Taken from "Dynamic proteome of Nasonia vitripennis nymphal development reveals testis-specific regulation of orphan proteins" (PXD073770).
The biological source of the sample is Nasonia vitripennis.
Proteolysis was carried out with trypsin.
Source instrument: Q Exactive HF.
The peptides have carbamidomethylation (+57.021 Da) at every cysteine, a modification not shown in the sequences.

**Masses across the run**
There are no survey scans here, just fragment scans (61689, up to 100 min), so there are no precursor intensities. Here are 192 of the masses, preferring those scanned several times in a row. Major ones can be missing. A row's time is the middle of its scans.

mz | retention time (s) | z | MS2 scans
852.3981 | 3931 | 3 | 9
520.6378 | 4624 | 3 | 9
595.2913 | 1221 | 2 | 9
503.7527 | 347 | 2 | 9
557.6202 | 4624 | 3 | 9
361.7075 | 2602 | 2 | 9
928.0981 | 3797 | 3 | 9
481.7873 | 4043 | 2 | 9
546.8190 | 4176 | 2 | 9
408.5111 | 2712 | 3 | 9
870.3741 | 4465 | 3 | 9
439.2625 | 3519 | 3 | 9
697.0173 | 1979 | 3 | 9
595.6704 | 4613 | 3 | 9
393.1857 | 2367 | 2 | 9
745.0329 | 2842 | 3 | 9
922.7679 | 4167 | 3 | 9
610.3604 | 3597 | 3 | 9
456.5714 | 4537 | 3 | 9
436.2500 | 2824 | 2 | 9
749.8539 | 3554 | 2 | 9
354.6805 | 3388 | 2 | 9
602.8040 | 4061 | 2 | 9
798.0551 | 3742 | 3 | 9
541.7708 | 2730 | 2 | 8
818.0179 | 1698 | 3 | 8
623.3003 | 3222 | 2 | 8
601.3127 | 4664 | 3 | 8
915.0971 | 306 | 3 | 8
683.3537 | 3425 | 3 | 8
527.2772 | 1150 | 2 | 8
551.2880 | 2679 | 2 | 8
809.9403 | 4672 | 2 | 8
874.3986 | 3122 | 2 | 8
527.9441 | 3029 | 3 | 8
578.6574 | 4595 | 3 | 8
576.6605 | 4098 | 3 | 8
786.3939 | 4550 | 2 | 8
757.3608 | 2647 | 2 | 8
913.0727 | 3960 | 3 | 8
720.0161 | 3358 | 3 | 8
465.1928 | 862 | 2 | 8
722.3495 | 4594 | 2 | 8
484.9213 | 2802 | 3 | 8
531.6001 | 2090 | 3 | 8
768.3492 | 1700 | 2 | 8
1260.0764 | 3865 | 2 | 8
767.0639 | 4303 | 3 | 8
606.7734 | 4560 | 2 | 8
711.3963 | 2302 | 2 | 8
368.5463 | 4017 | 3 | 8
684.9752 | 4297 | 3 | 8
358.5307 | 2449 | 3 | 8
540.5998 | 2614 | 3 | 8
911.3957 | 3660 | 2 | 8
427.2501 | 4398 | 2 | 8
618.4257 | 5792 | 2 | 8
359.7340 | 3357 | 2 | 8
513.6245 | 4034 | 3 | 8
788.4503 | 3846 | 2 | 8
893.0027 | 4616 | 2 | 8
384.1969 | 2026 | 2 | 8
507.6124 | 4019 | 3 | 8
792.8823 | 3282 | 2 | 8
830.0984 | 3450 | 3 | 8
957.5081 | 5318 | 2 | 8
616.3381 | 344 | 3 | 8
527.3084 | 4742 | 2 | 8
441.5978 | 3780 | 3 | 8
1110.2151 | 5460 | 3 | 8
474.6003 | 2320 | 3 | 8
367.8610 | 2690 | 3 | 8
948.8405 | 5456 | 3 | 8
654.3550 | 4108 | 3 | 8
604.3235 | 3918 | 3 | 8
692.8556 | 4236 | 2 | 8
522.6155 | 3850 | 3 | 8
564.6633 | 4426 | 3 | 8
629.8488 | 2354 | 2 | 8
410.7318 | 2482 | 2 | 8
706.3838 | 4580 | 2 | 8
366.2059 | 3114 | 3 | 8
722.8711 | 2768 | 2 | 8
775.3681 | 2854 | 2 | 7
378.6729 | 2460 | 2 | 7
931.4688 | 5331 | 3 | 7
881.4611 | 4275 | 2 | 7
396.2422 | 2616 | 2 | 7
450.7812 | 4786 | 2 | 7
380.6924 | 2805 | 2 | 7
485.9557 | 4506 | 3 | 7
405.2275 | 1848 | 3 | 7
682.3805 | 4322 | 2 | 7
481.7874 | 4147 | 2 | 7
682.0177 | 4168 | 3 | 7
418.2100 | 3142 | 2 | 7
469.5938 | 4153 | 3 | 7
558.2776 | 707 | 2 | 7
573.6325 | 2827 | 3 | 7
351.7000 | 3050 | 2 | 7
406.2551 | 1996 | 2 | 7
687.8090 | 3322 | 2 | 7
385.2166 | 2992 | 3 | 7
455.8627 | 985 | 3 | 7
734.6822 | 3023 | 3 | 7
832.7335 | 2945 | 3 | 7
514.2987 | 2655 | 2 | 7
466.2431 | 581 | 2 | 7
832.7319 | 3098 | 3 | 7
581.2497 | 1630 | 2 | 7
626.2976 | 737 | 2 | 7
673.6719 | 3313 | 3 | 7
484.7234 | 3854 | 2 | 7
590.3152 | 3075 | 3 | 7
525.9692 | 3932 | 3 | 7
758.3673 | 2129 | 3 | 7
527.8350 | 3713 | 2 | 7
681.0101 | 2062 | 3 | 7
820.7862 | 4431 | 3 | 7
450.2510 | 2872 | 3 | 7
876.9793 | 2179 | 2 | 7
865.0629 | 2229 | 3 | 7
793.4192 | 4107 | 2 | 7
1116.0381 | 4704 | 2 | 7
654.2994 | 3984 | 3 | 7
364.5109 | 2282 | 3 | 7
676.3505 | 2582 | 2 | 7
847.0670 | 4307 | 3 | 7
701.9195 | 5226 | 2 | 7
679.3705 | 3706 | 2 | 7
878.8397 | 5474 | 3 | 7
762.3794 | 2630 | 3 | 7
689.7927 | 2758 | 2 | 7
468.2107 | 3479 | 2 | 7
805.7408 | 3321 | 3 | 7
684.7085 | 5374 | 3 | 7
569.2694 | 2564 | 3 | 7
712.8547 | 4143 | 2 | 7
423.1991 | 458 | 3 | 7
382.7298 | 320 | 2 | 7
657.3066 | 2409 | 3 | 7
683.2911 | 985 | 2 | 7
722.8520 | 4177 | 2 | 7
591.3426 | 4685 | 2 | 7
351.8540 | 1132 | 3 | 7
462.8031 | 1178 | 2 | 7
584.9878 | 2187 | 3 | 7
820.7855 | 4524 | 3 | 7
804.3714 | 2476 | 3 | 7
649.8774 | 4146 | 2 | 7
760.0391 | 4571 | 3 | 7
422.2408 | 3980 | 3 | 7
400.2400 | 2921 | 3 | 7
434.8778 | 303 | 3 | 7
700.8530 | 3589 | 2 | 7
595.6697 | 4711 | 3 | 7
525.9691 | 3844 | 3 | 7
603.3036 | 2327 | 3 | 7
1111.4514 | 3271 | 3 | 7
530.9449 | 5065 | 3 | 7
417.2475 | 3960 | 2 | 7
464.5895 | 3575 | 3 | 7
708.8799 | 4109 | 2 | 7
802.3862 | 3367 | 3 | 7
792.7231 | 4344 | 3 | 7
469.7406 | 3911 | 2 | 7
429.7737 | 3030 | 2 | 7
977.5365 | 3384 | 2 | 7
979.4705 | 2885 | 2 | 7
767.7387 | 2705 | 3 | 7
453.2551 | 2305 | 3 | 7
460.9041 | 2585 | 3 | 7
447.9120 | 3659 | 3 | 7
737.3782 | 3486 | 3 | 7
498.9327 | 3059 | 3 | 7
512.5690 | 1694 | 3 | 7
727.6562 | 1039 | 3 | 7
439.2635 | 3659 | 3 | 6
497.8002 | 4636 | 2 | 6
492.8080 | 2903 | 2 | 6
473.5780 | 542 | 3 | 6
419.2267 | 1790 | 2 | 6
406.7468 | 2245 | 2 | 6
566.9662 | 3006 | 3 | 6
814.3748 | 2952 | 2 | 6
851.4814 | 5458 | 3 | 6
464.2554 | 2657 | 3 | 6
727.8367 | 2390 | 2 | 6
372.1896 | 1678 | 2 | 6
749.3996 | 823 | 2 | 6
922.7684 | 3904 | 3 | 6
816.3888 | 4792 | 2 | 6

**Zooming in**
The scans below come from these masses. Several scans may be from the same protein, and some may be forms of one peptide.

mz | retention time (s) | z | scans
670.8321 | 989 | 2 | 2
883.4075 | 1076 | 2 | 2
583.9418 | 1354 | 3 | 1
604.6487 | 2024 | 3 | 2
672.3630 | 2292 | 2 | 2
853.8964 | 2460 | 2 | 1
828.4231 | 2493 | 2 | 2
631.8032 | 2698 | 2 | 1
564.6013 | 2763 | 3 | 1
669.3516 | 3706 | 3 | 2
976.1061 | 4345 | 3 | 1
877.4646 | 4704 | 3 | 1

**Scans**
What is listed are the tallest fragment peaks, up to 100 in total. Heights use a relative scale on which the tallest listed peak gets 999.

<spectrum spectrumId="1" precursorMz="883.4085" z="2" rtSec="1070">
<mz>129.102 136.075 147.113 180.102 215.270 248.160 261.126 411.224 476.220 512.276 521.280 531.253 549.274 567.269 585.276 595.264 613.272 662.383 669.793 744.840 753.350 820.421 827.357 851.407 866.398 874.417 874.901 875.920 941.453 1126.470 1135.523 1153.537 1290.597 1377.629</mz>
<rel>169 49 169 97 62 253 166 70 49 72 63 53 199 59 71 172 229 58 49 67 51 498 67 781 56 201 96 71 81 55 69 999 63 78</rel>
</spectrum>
Candidate peptides: {"LM(+15.99)QSHPDTAEQTYTK": "99%"}
Assignments: y10 = 1153.54 | parent-CH4SO 2+ = 851.41 | y2 = 248.16 | b5 = 613.27 | parent-H2O 2+ = 874.42 | b5-CH4SO = 549.27 | b5-H2O = 595.26 | y1-H2O = 129.10 | y1 = 147.11 | b2 = 261.13 | parent-NH3 2+ = 874.90 | y8 = 941.45 | y12 = 1377.63 | y4 = 512.28 | y3 = 411.22 | y10-H2O = 1135.52 | y13-NH3 2+ = 744.84 | y11 = 1290.60 | b10 = 1126.47 | y13 2+ = 753.35 | Imm-Y = 136.08 | b4 = 476.22 | b12-NH3 2+ = 669.79

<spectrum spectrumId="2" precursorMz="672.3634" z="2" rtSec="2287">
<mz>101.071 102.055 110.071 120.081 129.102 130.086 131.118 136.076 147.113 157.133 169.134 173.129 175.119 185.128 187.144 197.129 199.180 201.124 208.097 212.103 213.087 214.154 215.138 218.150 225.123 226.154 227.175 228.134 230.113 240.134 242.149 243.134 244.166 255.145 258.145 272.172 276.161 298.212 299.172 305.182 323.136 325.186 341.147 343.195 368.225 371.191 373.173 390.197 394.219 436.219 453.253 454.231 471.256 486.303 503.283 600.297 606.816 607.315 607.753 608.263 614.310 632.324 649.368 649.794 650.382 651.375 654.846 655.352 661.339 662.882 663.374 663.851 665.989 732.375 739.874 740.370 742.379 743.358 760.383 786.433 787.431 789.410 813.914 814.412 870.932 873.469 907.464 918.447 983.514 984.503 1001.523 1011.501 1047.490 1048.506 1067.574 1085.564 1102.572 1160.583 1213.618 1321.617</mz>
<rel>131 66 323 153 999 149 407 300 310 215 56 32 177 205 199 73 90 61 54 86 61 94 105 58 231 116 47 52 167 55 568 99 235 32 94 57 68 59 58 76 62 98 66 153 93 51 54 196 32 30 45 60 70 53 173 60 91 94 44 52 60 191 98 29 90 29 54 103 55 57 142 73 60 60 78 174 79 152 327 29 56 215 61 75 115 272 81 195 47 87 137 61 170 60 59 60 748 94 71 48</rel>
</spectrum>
Candidate peptides: {"IQTQIQELNEK": "99%"}
Assignments: y1-H2O = 129.10 | y9 = 1102.57 | b2 = 242.15 | y6 = 760.38 | y1 = 147.11 | y7 = 873.47 | b2-NH3 = 225.12 | y3 = 390.20 | y5 = 632.32 | y4 = 503.28 | b3 = 343.20 | y6-NH3 = 743.36 | y1-NH3 = 130.09 | y8 = 1001.52 | Imm-Q = 101.07 | b3-H2O = 325.19 | a2 = 214.15 | y2-H2O = 258.15 | y10-H2O 2+ isotope = 607.32 | y10-H2O 2+ = 606.82 | y8-NH3 = 984.50 | y6-H2O = 742.38 | parent-NH3 2+ = 663.85 | b4 = 471.26 | Imm-E = 102.06 | b4-NH3 = 454.23 | y5-H2O = 614.31 | y3-NH3 = 373.17 | IQE internal = 371.19 | y8-H2O = 983.51

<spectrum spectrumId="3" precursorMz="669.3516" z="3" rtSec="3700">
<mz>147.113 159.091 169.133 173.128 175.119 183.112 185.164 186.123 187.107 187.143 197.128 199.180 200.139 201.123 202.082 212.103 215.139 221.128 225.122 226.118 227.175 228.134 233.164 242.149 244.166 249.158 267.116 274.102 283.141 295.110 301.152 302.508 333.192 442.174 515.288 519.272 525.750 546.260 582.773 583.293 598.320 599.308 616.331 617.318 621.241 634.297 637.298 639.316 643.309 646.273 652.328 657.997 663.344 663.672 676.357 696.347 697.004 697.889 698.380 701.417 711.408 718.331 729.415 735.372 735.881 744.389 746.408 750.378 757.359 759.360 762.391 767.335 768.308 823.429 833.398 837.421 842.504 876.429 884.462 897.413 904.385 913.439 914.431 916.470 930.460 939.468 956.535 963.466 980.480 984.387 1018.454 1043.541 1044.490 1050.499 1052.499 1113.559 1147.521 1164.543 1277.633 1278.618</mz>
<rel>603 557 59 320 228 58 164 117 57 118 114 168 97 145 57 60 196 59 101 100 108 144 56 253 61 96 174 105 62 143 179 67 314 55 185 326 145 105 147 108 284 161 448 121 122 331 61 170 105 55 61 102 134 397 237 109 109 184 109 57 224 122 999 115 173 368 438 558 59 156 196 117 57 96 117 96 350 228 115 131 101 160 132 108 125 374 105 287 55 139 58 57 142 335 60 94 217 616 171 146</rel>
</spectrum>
Candidate peptides: {"KGDTLTLLNSSNKDWWK": "99%"}
Assignments: b7 = 729.42 | y9 = 1164.54 | y1 = 147.11 | Imm-W = 159.09 | b6 = 616.33 | parent-NH3 3+ = 663.67 | y16 2+ = 939.47 | b14 2+ = 744.39 | b8 = 842.50 | y8 = 1050.50 | y4 = 634.30 | y3 = 519.27 | y2 = 333.19 | y7 = 963.47 | b6-H2O = 598.32 | y6 = 876.43 | b7-H2O = 711.41 | y9-NH3 = 1147.52 | y5 = 762.39 | TL internal = 215.14 | b5 = 515.29 | b3 = 301.15 | b14-NH3 2+ = 735.88 | y10 = 1277.63 | y10 2+ = 639.32 | LL-CO internal = 199.18 | b6-NH3 = 599.31 | y9 2+ = 582.77 | y8 2+ = 525.75 | LN internal = 228.13 | parent-H2O 3+ = 663.34 | b16 2+ = 930.46 | TL-CO internal = 187.14 | b2 = 186.12 | b14-H2O 2+ = 735.37 | TL-H2O internal = 197.13 | LL internal = 227.18 | GDT internal = 274.10 | b9 = 956.54 | LN-CO internal = 200.14 | b15 2+ = 837.42 | b11-NH3 = 1113.56 | b3-H2O = 283.14 | NS internal = 202.08 | a7 = 701.42

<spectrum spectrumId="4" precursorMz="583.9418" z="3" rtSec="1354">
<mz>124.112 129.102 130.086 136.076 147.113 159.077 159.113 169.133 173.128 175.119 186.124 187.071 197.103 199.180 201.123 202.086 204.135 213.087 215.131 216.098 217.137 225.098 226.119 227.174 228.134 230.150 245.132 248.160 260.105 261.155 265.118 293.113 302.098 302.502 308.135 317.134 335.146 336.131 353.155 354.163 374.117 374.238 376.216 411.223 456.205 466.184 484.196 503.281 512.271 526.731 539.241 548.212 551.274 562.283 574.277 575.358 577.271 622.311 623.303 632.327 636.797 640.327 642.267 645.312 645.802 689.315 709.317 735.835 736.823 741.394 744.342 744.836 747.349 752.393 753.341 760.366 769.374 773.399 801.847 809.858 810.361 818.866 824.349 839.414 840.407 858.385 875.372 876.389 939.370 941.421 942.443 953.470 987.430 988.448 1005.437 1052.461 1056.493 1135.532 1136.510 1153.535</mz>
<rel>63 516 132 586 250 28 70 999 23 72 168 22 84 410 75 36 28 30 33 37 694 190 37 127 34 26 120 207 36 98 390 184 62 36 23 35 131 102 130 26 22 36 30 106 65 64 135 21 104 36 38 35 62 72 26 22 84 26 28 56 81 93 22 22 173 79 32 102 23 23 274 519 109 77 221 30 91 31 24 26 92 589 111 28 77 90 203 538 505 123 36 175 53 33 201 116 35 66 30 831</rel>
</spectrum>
Relative to scan 1, the neutral mass is about 16.00 Da lighter. Shared peaks include that scan's y1, y2, y3, y4, y10 and y13 2+. Shifted by that mass: scan 1's b2 to 245.13.
Candidate peptides: {"LMQSHPDTAEQTYTK": "99%"}
Assignments: y10 = 1153.54 | a2 = 217.14 | y14 2+ = 818.87 | Imm-Y = 136.08 | y13-NH3 2+ = 744.84 | y1-H2O = 129.10 | TY internal = 265.12 | y13-H2O 2+ = 744.34 | y1 = 147.11 | y13 2+ = 753.34 | y2 = 248.16 | SH internal = 225.10 | y11 2+ = 645.80 | MQSH internal = 484.20 | y1-NH3 = 130.09 | QSH-H2O internal = 335.15 | QSH internal = 353.16 | b2 = 245.13 | y3 = 411.22 | y4 = 512.27 | y5 = 640.33 | y14-NH3 2+ = 810.36 | y6 = 769.37 | SH-CO internal = 197.10 | y10 2+ = 577.27 | y11-H2O 2+ = 636.80 | y12 2+ = 689.32 | y7 = 840.41 | y10-H2O = 1135.53 | QS internal = 216.10 | MQ internal = 260.11 | y9 = 1056.49 | y10-NH3 = 1136.51 | PD internal = 213.09 | y5-NH3 = 623.30 | y5-H2O = 622.31 | y14-H2O 2+ = 809.86 | y2-H2O = 230.15
Apparently also in the isolation window: YEEDEELNK, 2+, precursor 584.76. Ions: y2 = 261.16 | b2 = 293.11 | y3 = 374.24 | y4 = 503.28 | y5 = 632.33 | y6 = 747.35 | y7 = 876.39 | y8 = 1005.44

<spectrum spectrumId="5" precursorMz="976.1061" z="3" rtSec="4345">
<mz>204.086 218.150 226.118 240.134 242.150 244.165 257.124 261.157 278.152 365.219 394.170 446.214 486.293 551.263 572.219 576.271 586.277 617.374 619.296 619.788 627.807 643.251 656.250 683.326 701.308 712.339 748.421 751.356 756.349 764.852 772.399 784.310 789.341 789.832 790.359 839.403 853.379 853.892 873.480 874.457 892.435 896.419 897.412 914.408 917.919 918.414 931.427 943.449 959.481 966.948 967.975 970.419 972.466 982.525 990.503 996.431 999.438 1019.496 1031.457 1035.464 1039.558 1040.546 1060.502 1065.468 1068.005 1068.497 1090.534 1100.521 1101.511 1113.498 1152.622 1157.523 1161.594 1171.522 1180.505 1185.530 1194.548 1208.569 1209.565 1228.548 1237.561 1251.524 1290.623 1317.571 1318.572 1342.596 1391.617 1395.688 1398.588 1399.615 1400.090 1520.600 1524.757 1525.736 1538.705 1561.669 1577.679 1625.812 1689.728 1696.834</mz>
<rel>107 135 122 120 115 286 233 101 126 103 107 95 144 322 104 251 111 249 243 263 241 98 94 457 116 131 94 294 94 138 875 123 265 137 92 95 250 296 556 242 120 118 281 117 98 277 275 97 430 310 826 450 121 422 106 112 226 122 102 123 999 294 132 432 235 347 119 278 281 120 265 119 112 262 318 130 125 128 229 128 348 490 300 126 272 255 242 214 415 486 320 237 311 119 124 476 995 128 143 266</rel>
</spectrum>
Candidate peptides: {"KNDLDDSLQAHQYFADANEAESWMK": "98%"}
Assignments: y11 = 1251.52 | y24 2+ = 1399.62 | y13 = 1561.67 | b12 2+ = 683.33 | parent-NH3 3+ = 970.42 | y9 = 1065.47 | y12 = 1398.59 | b11 = 1237.56 | y4 = 551.26 | y10 = 1180.51 | b17 2+ = 966.95 | y6 = 751.36 | b10 = 1100.52 | b16 2+ = 931.43 | y23 2+ = 1342.60 | b11 2+ = 619.30 | y14 = 1689.73 | b13 2+ = 764.85 | y21 2+ = 1228.55 | y2 = 278.15 | b2-NH3 = 226.12 | y19 2+ = 1113.50 | b6 = 701.31 | b5 = 586.28 | b13-NH3 2+ = 756.35

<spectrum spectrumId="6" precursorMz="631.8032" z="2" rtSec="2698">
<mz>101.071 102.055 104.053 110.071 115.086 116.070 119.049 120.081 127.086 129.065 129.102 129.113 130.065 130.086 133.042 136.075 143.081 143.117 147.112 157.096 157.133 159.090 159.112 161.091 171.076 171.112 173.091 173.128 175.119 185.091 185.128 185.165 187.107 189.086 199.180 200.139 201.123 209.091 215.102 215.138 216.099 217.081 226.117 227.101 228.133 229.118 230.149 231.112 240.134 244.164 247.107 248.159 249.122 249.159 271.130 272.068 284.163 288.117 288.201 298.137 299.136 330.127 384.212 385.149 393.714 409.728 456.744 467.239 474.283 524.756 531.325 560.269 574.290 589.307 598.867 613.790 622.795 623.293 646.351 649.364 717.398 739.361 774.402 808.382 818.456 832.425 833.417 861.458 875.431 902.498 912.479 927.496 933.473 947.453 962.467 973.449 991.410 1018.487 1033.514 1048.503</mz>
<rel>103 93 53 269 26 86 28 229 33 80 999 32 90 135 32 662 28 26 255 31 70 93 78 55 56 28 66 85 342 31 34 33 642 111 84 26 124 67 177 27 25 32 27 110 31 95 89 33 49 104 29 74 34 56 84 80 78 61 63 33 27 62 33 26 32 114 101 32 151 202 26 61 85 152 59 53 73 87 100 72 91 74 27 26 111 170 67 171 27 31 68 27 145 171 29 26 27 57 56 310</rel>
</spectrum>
Candidate peptides: {"DVDDTKDWIR": "99%"}
Assignments: a2 = 187.11 | y1 = 175.12 | y8 = 1048.50 | y8 2+ = 524.76 | b2 = 215.10 | y4 = 589.31 | y3 = 474.28 | y7 = 933.47 | y6 2+ = 409.73 | y6 = 818.46 | Imm-W = 159.09 | y5 = 717.40 | parent-NH3 2+ = 623.29 | y9 2+ = 574.29 | parent-H2O 2+ = 622.80 | y2 = 288.20 | b3 = 330.13 | Imm-R = 129.11 | y7 2+ = 467.24

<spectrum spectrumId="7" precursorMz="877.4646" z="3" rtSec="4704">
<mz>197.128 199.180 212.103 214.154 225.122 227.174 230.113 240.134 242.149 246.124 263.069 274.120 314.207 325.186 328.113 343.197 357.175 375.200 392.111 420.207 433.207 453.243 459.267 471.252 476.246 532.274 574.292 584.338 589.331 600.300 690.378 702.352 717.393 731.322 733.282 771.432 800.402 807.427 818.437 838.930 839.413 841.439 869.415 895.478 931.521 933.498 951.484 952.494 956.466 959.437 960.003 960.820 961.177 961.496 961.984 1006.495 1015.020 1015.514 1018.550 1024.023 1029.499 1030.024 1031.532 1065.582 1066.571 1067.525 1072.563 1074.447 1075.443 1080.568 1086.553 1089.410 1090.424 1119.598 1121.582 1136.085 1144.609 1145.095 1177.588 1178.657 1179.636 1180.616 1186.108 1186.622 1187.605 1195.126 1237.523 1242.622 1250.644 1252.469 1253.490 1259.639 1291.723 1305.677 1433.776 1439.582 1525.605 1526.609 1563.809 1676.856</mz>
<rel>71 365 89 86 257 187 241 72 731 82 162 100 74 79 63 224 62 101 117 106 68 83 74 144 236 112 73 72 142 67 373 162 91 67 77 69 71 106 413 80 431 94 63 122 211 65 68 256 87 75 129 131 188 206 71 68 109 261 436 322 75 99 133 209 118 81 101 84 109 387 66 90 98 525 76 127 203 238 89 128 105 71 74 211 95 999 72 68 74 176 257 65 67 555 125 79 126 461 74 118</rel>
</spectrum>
Against scan 2, the neutral mass is about 1286.66 Da heavier. Shared peaks include scan 2's b2, b3 and b4. Shifted by that mass: that scan's y1 to 1433.78 (y12 here), y3 to 1676.86 (y14 here).
Candidate peptides: {"IQTQIQELNEKWTSLQTLTAER": "99%"}
Assignments: y20 2+ = 1195.13 | b2 = 242.15 | y11 = 1305.68 | y10 = 1119.60 | y9 = 1018.55 | y7 = 818.44 | y18 2+ = 1080.57 | y6 = 690.38 | y17 2+ = 1024.02 | y17-NH3 2+ = 1015.51 | b2-NH3 = 225.12 | y4-NH3 2+ = 230.11 | y4 = 476.25 | b3 = 343.20 | y8 = 931.52 | y19 2+ = 1144.61 | b4 = 471.25 | y5 = 589.33 | y16 2+ = 960.00 | y19-NH3 2+ = 1136.09 | y12 = 1433.78 | y15 2+ = 895.48 | y14 = 1676.86 | y17-H2O 2+ = 1015.02 | y3 = 375.20 | b7 = 841.44 | y12 2+ = 717.39 | a2 = 214.15 | b4-H2O = 453.24 | y14 2+ = 838.93 | b3-H2O = 325.19 | y21-NH3 2+ = 1250.64 | y20-H2O 2+ = 1186.11 | b5 = 584.34 | y16-NH3 2+ = 951.48 | ELN internal = 357.18

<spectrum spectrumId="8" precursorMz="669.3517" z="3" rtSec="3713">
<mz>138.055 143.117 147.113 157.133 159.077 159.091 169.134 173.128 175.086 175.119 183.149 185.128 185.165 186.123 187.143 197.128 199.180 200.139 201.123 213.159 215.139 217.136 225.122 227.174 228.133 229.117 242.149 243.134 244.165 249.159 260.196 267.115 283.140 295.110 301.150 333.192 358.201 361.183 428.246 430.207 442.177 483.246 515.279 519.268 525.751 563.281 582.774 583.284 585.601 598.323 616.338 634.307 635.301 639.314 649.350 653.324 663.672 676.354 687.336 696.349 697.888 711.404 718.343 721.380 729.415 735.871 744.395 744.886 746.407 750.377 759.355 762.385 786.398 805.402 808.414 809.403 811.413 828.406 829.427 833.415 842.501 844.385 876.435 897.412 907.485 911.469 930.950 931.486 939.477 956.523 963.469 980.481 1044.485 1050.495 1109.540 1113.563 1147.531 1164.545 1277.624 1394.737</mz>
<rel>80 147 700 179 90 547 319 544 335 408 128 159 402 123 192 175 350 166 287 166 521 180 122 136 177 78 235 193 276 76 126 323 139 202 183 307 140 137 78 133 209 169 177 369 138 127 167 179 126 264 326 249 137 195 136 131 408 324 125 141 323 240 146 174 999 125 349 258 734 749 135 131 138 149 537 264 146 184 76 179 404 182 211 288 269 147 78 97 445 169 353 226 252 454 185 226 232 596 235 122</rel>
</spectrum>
Same precursor as scan 3 and at about the same time. Recurring here: scan 3's y7, y8, y8 2+, y9, y9 2+, y10, y10 2+ and y16 2+.
Candidate peptides: {"KGDTLTLLNSSNKDWWK": "99%"}
Assignments: b7 = 729.42 | y1 = 147.11 | y9 = 1164.55 | Imm-W = 159.09 | y8 = 1050.50 | y16 2+ = 939.48 | parent-NH3 3+ = 663.67 | b8 = 842.50 | y3 = 519.27 | y7 = 963.47 | b14 2+ = 744.40 | b6 = 616.34 | y2 = 333.19 | b6-H2O = 598.32 | y4 = 634.31 | b7-H2O = 711.40 | y10 = 1277.62 | y9-NH3 = 1147.53 | b11-NH3 = 1113.56 | y6 = 876.44 | y10 2+ = 639.31 | b3 = 301.15 | b5 = 515.28 | b9 = 956.52 | y9 2+ = 582.77 | b3-H2O = 283.14 | y8 2+ = 525.75 | y6-NH3 2+ = 430.21 | y5 = 762.39 | y11-NH3 2+ = 687.34 | b14-NH3 2+ = 735.87 | b2 = 186.12 | y16-NH3 2+ = 930.95

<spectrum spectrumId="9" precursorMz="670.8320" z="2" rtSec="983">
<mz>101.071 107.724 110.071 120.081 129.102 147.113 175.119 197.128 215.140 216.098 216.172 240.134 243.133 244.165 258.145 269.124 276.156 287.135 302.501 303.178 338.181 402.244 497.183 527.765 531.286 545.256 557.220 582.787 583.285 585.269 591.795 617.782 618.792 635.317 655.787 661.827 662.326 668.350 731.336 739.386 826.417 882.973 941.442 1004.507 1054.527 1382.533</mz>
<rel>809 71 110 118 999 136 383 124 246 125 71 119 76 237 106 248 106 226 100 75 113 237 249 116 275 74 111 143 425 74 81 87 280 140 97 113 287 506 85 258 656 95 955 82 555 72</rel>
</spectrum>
Candidate peptides: {"ASQLDSAHEVQR": "99%"}
Assignments: y8 = 941.44 | Imm-Q = 101.07 | y7 = 826.42 | y9 = 1054.53 | y5 = 668.35 | y10-NH3 2+ = 583.29 | y1 = 175.12 | parent-NH3 2+ = 662.33 | y4 = 531.29 | y6 = 739.39 | b3-H2O = 269.12 | y3 = 402.24 | b3 = 287.14 | y10-H2O 2+ = 582.79 | y11 2+ = 635.32 | SQ internal = 216.10 | y9 2+ = 527.77 | parent-H2O 2+ = 661.83 | Imm-H = 110.07 | y10 2+ = 591.80 | y2 = 303.18

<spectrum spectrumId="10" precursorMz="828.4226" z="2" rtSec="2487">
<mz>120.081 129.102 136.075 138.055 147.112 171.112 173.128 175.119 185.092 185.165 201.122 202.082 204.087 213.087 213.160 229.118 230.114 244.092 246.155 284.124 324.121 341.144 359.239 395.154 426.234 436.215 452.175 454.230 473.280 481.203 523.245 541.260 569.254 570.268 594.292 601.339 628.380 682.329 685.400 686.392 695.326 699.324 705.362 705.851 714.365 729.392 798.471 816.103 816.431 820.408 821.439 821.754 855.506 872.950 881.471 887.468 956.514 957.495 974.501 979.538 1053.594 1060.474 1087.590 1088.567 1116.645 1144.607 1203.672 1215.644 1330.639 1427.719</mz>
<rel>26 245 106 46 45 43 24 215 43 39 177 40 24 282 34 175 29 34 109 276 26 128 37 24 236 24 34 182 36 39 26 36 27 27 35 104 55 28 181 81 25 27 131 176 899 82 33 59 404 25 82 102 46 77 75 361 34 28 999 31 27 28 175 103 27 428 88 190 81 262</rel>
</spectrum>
Candidate peptides: {"VEPDAGLSASQQNLAR": "99%"}
Assignments: y9 = 974.50 | y14 2+ = 714.37 | y11 = 1144.61 | y7 = 816.43 | y8 = 887.47 | PD internal = 213.09 | PDA internal = 284.12 | y14 = 1427.72 | y1 = 175.12 | y12 = 1215.64 | PDAGL internal = 454.23 | a2 = 201.12 | y14-NH3 2+ = 705.85 | y10 = 1087.59 | b2 = 229.12 | y14-H2O 2+ = 705.36 | PDAG internal = 341.14 | y2 = 246.16 | y5 = 601.34 | y6 = 729.39 | PD-CO internal = 185.09 | GL internal = 171.11 | y3 = 359.24 | y4 = 473.28 | a6 = 541.26 | DAG internal = 244.09 | b6 = 569.25

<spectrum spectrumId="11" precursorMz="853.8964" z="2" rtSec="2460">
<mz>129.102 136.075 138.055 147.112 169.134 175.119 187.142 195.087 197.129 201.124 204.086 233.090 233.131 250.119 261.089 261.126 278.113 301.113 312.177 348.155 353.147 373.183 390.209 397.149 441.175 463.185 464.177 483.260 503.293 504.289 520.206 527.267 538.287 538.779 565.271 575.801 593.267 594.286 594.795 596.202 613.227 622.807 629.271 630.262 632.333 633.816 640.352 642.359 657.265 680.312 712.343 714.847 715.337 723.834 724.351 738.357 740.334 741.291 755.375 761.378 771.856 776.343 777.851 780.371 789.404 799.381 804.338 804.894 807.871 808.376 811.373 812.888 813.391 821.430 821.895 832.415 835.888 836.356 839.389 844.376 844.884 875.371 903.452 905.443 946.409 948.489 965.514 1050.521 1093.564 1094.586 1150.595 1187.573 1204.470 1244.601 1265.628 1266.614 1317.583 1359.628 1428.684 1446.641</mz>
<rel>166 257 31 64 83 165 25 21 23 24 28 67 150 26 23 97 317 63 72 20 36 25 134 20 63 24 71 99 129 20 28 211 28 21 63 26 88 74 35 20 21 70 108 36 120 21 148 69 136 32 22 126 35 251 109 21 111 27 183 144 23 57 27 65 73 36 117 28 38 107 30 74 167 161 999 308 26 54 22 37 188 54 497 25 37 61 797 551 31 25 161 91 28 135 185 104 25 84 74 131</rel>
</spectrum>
Candidate peptides: {"M(+15.99)LSDGHFAAEEISQR": "99%"}
Assignments: parent-CH4SO 2+ = 821.90 | y9 = 1050.52 | y8 = 903.45 | y7 = 832.42 | y13 2+ = 723.83 | parent-H2O 2+ = 844.88 | y1 = 175.12 | a2 = 233.13 | y6 = 761.38 | b6 = 657.27 | y11 = 1244.60 | y3 = 390.21 | y4 = 503.29 | y5 = 632.33 | b7 = 804.34 | b7-CH4SO = 740.33 | a6 = 629.27 | b2 = 261.13 | y10 = 1187.57 | b6-CH4SO = 593.27 | y12 = 1359.63 | y11 2+ = 622.81 | y14 2+ = 780.37 | a7 = 776.34 | b8 = 875.37 | b9 = 946.41 | y12 2+ = 680.31 | b8-CH4SO = 811.37 | b5 = 520.21 | b12 = 1317.58 | y3-NH3 = 373.18 | b4 = 463.19 | y14-NH3 2+ = 771.86 | b2-CH4SO = 197.13 | b3 = 348.16 | SDGH internal = 397.15
Apparently also in the isolation window: YNYDGQPIDISQHR, 2+, precursor 853.40. Ions: b2 = 278.11 | y2 = 312.18 | b3 = 441.18 | y4 = 527.27 | b5 = 613.23 | y5 = 640.35 | y6 = 755.38 | y8 = 965.51 | y10 = 1150.60 | y11 = 1265.63 | y12 = 1428.68

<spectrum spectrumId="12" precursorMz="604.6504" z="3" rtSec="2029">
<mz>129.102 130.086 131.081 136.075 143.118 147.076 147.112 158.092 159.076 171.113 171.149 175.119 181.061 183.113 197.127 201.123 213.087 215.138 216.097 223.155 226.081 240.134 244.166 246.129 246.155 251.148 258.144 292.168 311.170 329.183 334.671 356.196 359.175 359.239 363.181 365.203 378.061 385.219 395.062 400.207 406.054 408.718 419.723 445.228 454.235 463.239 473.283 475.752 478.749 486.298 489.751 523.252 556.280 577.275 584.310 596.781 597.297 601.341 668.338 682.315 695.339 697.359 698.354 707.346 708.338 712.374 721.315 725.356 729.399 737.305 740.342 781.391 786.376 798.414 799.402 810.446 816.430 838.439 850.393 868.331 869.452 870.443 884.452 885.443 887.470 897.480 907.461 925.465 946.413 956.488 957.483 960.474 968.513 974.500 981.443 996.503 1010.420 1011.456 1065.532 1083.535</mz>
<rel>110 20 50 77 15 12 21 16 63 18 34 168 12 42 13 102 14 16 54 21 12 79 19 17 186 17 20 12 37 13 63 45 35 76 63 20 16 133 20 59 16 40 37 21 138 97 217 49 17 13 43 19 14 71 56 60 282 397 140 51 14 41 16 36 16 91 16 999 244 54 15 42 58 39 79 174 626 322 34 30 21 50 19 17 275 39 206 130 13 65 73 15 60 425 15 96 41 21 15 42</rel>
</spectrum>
Against scan 10, the neutral mass is about 156.10 Da heavier. The peaks in common include that scan's y2, y3, y4, y5, y6, y7, y8 and y9. Moved by the same mass: that scan's b2 to 385.22 (b3 here), b6 to 725.36 (b7 here).
Candidate peptides: {"RVEPDAGLSASQQNLAR": "99%"}
Assignments: b7 = 725.36 | y7 = 816.43 | y9 = 974.50 | y5 = 601.34 | b8 = 838.44 | b5 = 597.30 | y8 = 887.47 | y6 = 729.40 | y4 = 473.28 | b9-H2O = 907.46 | y2 = 246.16 | a8 = 810.45 | y1 = 175.12 | b6 = 668.34 | b9-H2O 2+ = 454.24 | b3 = 385.22 | b9 = 925.47 | LS internal = 201.12 | b9 2+ = 463.24 | b10 = 996.50 | y6-NH3 = 712.37 | y7-NH3 = 799.40 | GLS-H2O internal = 240.13 | y3 = 359.24 | y9-H2O isotope = 957.48 | y9-H2O = 956.49 | SA internal = 159.08 | b7 2+ = 363.18 | b6 2+ = 334.67 | a10 = 968.51 | y7-NH3 2+ = 400.21 | y5-NH3 = 584.31 | SQ internal = 216.10 | SA-CO internal = 131.08 | y8-NH3 = 870.44 | b10-H2O 2+ = 489.75 | LS-H2O internal = 183.11 | b11 = 1083.54 | a7 = 697.36 | y7 2+ = 408.72 | y7-H2O = 798.41 | a9 = 897.48 | b8 2+ = 419.72 | b7-H2O = 707.35 | y8-H2O = 869.45 | GLS internal = 258.14 | y6 2+ = 365.20 | GL internal = 171.11 | y9-H2O 2+ = 478.75 | y1-NH3 = 158.09 | b11-H2O = 1065.53 | GL-CO internal = 143.12 | PD internal = 213.09 | AGLS internal = 329.18

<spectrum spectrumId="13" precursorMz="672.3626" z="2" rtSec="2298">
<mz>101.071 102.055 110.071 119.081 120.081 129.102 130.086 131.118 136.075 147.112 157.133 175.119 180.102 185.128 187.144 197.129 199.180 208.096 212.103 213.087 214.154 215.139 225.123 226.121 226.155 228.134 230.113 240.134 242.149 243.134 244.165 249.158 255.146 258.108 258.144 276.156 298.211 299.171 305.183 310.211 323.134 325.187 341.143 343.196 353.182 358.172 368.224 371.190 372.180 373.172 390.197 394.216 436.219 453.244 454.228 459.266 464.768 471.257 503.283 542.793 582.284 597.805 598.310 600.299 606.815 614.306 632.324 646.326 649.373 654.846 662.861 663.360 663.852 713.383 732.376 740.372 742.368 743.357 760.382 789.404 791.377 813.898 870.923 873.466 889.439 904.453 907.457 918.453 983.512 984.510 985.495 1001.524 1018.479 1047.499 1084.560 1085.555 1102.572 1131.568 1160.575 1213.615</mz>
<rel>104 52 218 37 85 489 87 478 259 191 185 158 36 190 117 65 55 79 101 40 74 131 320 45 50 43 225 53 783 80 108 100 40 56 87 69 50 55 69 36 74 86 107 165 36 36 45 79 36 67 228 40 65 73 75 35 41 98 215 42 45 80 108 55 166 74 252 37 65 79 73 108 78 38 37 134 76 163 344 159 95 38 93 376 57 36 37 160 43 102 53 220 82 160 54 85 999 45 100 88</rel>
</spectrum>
Same precursor as scan 2 and at about the same time. The peaks in common include that scan's y1, y3, y4, y5, y6, y7, y8 and y9.
Candidate peptides: {"IQTQIQELNEK": "99%"}
Assignments: y9 = 1102.57 | b2 = 242.15 | y1-H2O = 129.10 | y7 = 873.47 | y6 = 760.38 | b2-NH3 = 225.12 | y5 = 632.32 | y3 = 390.20 | QT internal = 230.11 | y8 = 1001.52 | y4 = 503.28 | y1 = 147.11 | y10-H2O 2+ = 606.82 | b3 = 343.20 | y6-NH3 = 743.36 | parent-H2O 2+ = 663.36 | Imm-Q = 101.07 | QT-H2O internal = 212.10 | b4 = 471.26 | y10-NH3 = 1213.62 | y2-H2O = 258.14 | y1-NH3 = 130.09 | b3-H2O = 325.19 | y9-NH3 = 1085.56 | EL internal = 243.13 | IQE internal = 371.19 | parent-NH3 2+ = 663.85 | y6-H2O = 742.37 | b4-NH3 = 454.23 | a2 = 214.15 | b4-H2O = 453.24 | y2 = 276.16 | y3-NH3 = 373.17 | QE internal = 258.11 | y9-H2O = 1084.56 | Imm-E = 102.06 | LN internal = 228.13 | y8-H2O = 983.51 | QTQ internal = 358.17 | IQE-H2O internal = 353.18 | y6-NH3 2+ = 372.18
Apparently also in the isolation window: LTIEQQTEEVR, 2+, precursor 673.35. Ions: y1 = 175.12 | b2 = 215.14 | b6 = 713.38 | y7 = 889.44 | y8 = 1018.48 | y9 = 1131.57

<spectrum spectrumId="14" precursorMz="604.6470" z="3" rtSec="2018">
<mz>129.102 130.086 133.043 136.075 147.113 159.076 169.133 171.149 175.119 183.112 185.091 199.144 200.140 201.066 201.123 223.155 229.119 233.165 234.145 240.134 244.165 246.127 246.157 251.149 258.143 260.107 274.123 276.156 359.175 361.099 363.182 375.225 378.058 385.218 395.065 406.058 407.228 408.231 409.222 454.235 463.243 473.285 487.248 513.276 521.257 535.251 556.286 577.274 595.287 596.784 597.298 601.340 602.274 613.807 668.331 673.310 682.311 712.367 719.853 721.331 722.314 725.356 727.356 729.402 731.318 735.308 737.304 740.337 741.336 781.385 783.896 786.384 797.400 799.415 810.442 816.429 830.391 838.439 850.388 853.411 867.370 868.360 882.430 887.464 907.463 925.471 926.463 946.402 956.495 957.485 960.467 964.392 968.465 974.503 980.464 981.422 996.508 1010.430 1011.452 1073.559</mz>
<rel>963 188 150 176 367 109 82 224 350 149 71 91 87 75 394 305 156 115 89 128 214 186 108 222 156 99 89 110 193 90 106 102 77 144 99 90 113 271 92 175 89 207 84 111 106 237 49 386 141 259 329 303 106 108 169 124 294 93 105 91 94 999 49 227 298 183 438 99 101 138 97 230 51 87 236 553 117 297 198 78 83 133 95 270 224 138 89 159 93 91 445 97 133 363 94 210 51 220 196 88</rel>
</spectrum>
Same precursor as scan 12 and at about the same time. Recurring here: scan 12's y1, y2, y4, y5, y6, y7, y8 and y9.
Candidate peptides: {"RVEPDAGLSASQQNLAR": "90%"}
Assignments: b7 = 725.36 | y7 = 816.43 | y9 = 974.50 | y1 = 175.12 | b5 = 597.30 | y5 = 601.34 | b8 = 838.44 | y8 = 887.46 | a8 = 810.44 | y6 = 729.40 | b9-H2O = 907.46 | y4 = 473.29 | b9-H2O 2+ = 454.24 | b6 = 668.33 | GLS internal = 258.14 | b3 = 385.22 | b9 = 925.47 | GLS-H2O internal = 240.13 | y2 = 246.16 | b7 2+ = 363.18 | b15 2+ = 783.90 | y9-H2O = 956.50 | y6-NH3 = 712.37 | b9 2+ = 463.24 | b10 = 996.51 | b14 2+ = 727.36

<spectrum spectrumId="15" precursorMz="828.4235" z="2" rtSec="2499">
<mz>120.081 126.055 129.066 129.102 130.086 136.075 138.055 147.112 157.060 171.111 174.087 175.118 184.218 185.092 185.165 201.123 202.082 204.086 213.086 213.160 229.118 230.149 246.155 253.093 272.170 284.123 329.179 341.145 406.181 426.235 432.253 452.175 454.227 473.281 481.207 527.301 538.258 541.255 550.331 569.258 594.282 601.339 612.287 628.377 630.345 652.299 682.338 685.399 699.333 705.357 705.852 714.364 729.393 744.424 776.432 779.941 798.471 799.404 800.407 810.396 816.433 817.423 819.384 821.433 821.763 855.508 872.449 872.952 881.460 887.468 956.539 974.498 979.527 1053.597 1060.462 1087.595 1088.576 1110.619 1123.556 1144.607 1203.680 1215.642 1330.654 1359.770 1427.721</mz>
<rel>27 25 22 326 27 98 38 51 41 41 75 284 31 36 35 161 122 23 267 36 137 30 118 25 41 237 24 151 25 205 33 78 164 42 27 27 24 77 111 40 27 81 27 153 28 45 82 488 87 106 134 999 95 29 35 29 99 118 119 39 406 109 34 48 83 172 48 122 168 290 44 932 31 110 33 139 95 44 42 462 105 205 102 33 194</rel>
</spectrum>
Same precursor as scan 10 and at about the same time. Recurring here: that scan's y6, y7, y8, y9, y11, y12, y14 and y14 2+.
Candidate peptides: {"VEPDAGLSASQQNLAR": "99%"}
Assignments: y14 2+ = 714.36 | y9 = 974.50 | y11 = 1144.61 | y7 = 816.43 | y8 = 887.47 | y1 = 175.12 | PD internal = 213.09 | PDA internal = 284.12 | y12 = 1215.64 | y14 = 1427.72 | PDAGL internal = 454.23 | a2 = 201.12 | PDAG internal = 341.15 | b2 = 229.12 | y14-NH3 2+ = 705.85 | y7-NH3 isotope = 800.41 | y7-NH3 = 799.40 | y2 = 246.16 | y14-H2O 2+ = 705.36 | y6 = 729.39 | b7 = 682.34 | y5 = 601.34 | y4 = 473.28 | GL internal = 171.11 | b6 = 569.26 | PD-CO internal = 185.09 | AGLS internal = 329.18 | AG internal = 129.07

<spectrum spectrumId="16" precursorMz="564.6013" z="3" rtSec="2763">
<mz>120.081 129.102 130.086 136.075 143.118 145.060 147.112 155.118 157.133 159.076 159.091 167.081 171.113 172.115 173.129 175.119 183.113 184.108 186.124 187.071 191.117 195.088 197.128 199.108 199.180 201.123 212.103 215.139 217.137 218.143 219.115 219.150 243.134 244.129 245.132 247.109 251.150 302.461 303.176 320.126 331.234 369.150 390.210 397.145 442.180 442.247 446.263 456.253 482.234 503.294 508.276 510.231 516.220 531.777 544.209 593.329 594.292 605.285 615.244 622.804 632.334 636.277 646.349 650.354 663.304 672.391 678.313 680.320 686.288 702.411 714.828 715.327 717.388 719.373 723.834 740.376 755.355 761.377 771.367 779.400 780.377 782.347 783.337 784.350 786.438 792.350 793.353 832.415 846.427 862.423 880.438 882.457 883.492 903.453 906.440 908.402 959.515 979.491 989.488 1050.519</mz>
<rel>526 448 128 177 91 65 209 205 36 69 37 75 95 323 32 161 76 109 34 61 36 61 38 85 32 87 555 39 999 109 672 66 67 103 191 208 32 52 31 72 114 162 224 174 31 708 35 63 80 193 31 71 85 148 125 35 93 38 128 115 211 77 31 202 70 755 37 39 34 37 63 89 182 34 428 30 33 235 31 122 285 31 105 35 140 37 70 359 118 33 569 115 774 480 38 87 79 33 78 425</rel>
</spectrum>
Candidate peptides: {"MLSDGHFAAEEISQR with an M+1 precursor": "99%"}
Assignments: a2 = 217.14 | Imm-F = 120.08 | y8 = 903.45 | y13 2+ = 723.83 | y9 = 1050.52 | y7 = 832.42 | y14 2+ = 780.38 | y6 = 761.38 | y3 = 390.21 | y5 = 632.33 | y4 = 503.29 | b2 = 245.13 | SDGH internal = 397.15 | y1 = 175.12 | y11 2+ = 622.80 | y10 2+ = 594.29 | y13-NH3 2+ = 715.33 | y13-H2O 2+ = 714.83 | y12 2+ = 680.32 | y2 = 303.18 | y14-H2O 2+ = 771.37

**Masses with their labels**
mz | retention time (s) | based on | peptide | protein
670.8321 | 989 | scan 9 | ASQLDSAHEVQR | Spectrin alpha chain (A0A7M7QRC4)
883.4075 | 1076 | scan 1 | LM(+15.99)QSHPDTAEQTYTK | Spectrin alpha chain (A0A7M7QRC4)
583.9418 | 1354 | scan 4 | LMQSHPDTAEQTYTK | Spectrin alpha chain (A0A7M7QRC4)
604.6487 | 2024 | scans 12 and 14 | RVEPDAGLSASQQNLAR | Spectrin alpha chain (A0A7M7QRC4)
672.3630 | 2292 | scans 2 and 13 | IQTQIQELNEK | Spectrin alpha chain (A0A7M7QRC4)
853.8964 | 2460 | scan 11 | M(+15.99)LSDGHFAAEEISQR | Spectrin alpha chain (A0A7M7QRC4)
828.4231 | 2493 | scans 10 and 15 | VEPDAGLSASQQNLAR | Spectrin alpha chain (A0A7M7QRC4)
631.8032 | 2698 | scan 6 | DVDDTKDWIR | Spectrin alpha chain (A0A7M7QRC4)
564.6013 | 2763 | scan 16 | MLSDGHFAAEEISQR with an M+1 precursor | Spectrin alpha chain (A0A7M7QRC4)
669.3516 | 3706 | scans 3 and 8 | KGDTLTLLNSSNKDWWK | Spectrin alpha chain (A0A7M7QRC4)
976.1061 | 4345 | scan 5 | KNDLDDSLQAHQYFADANEAESWMK | Spectrin alpha chain (A0A7M7QRC4)
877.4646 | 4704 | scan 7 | IQTQIQELNEKWTSLQTLTAER | Spectrin alpha chain (A0A7M7QRC4)

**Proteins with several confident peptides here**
- Scans 1, 2, 3, 4, 5, 6, 7, 8, 9, 10, 11, 12, 13, 14, 15 and 16: 10 peptides of Spectrin alpha chain (A0A7M7QRC4). These scans cover residues 855-869, 888-912, 995-1011, 1028-1044, 1156-1189, 1193-1202 and 1251-1265 of its 2421 residues.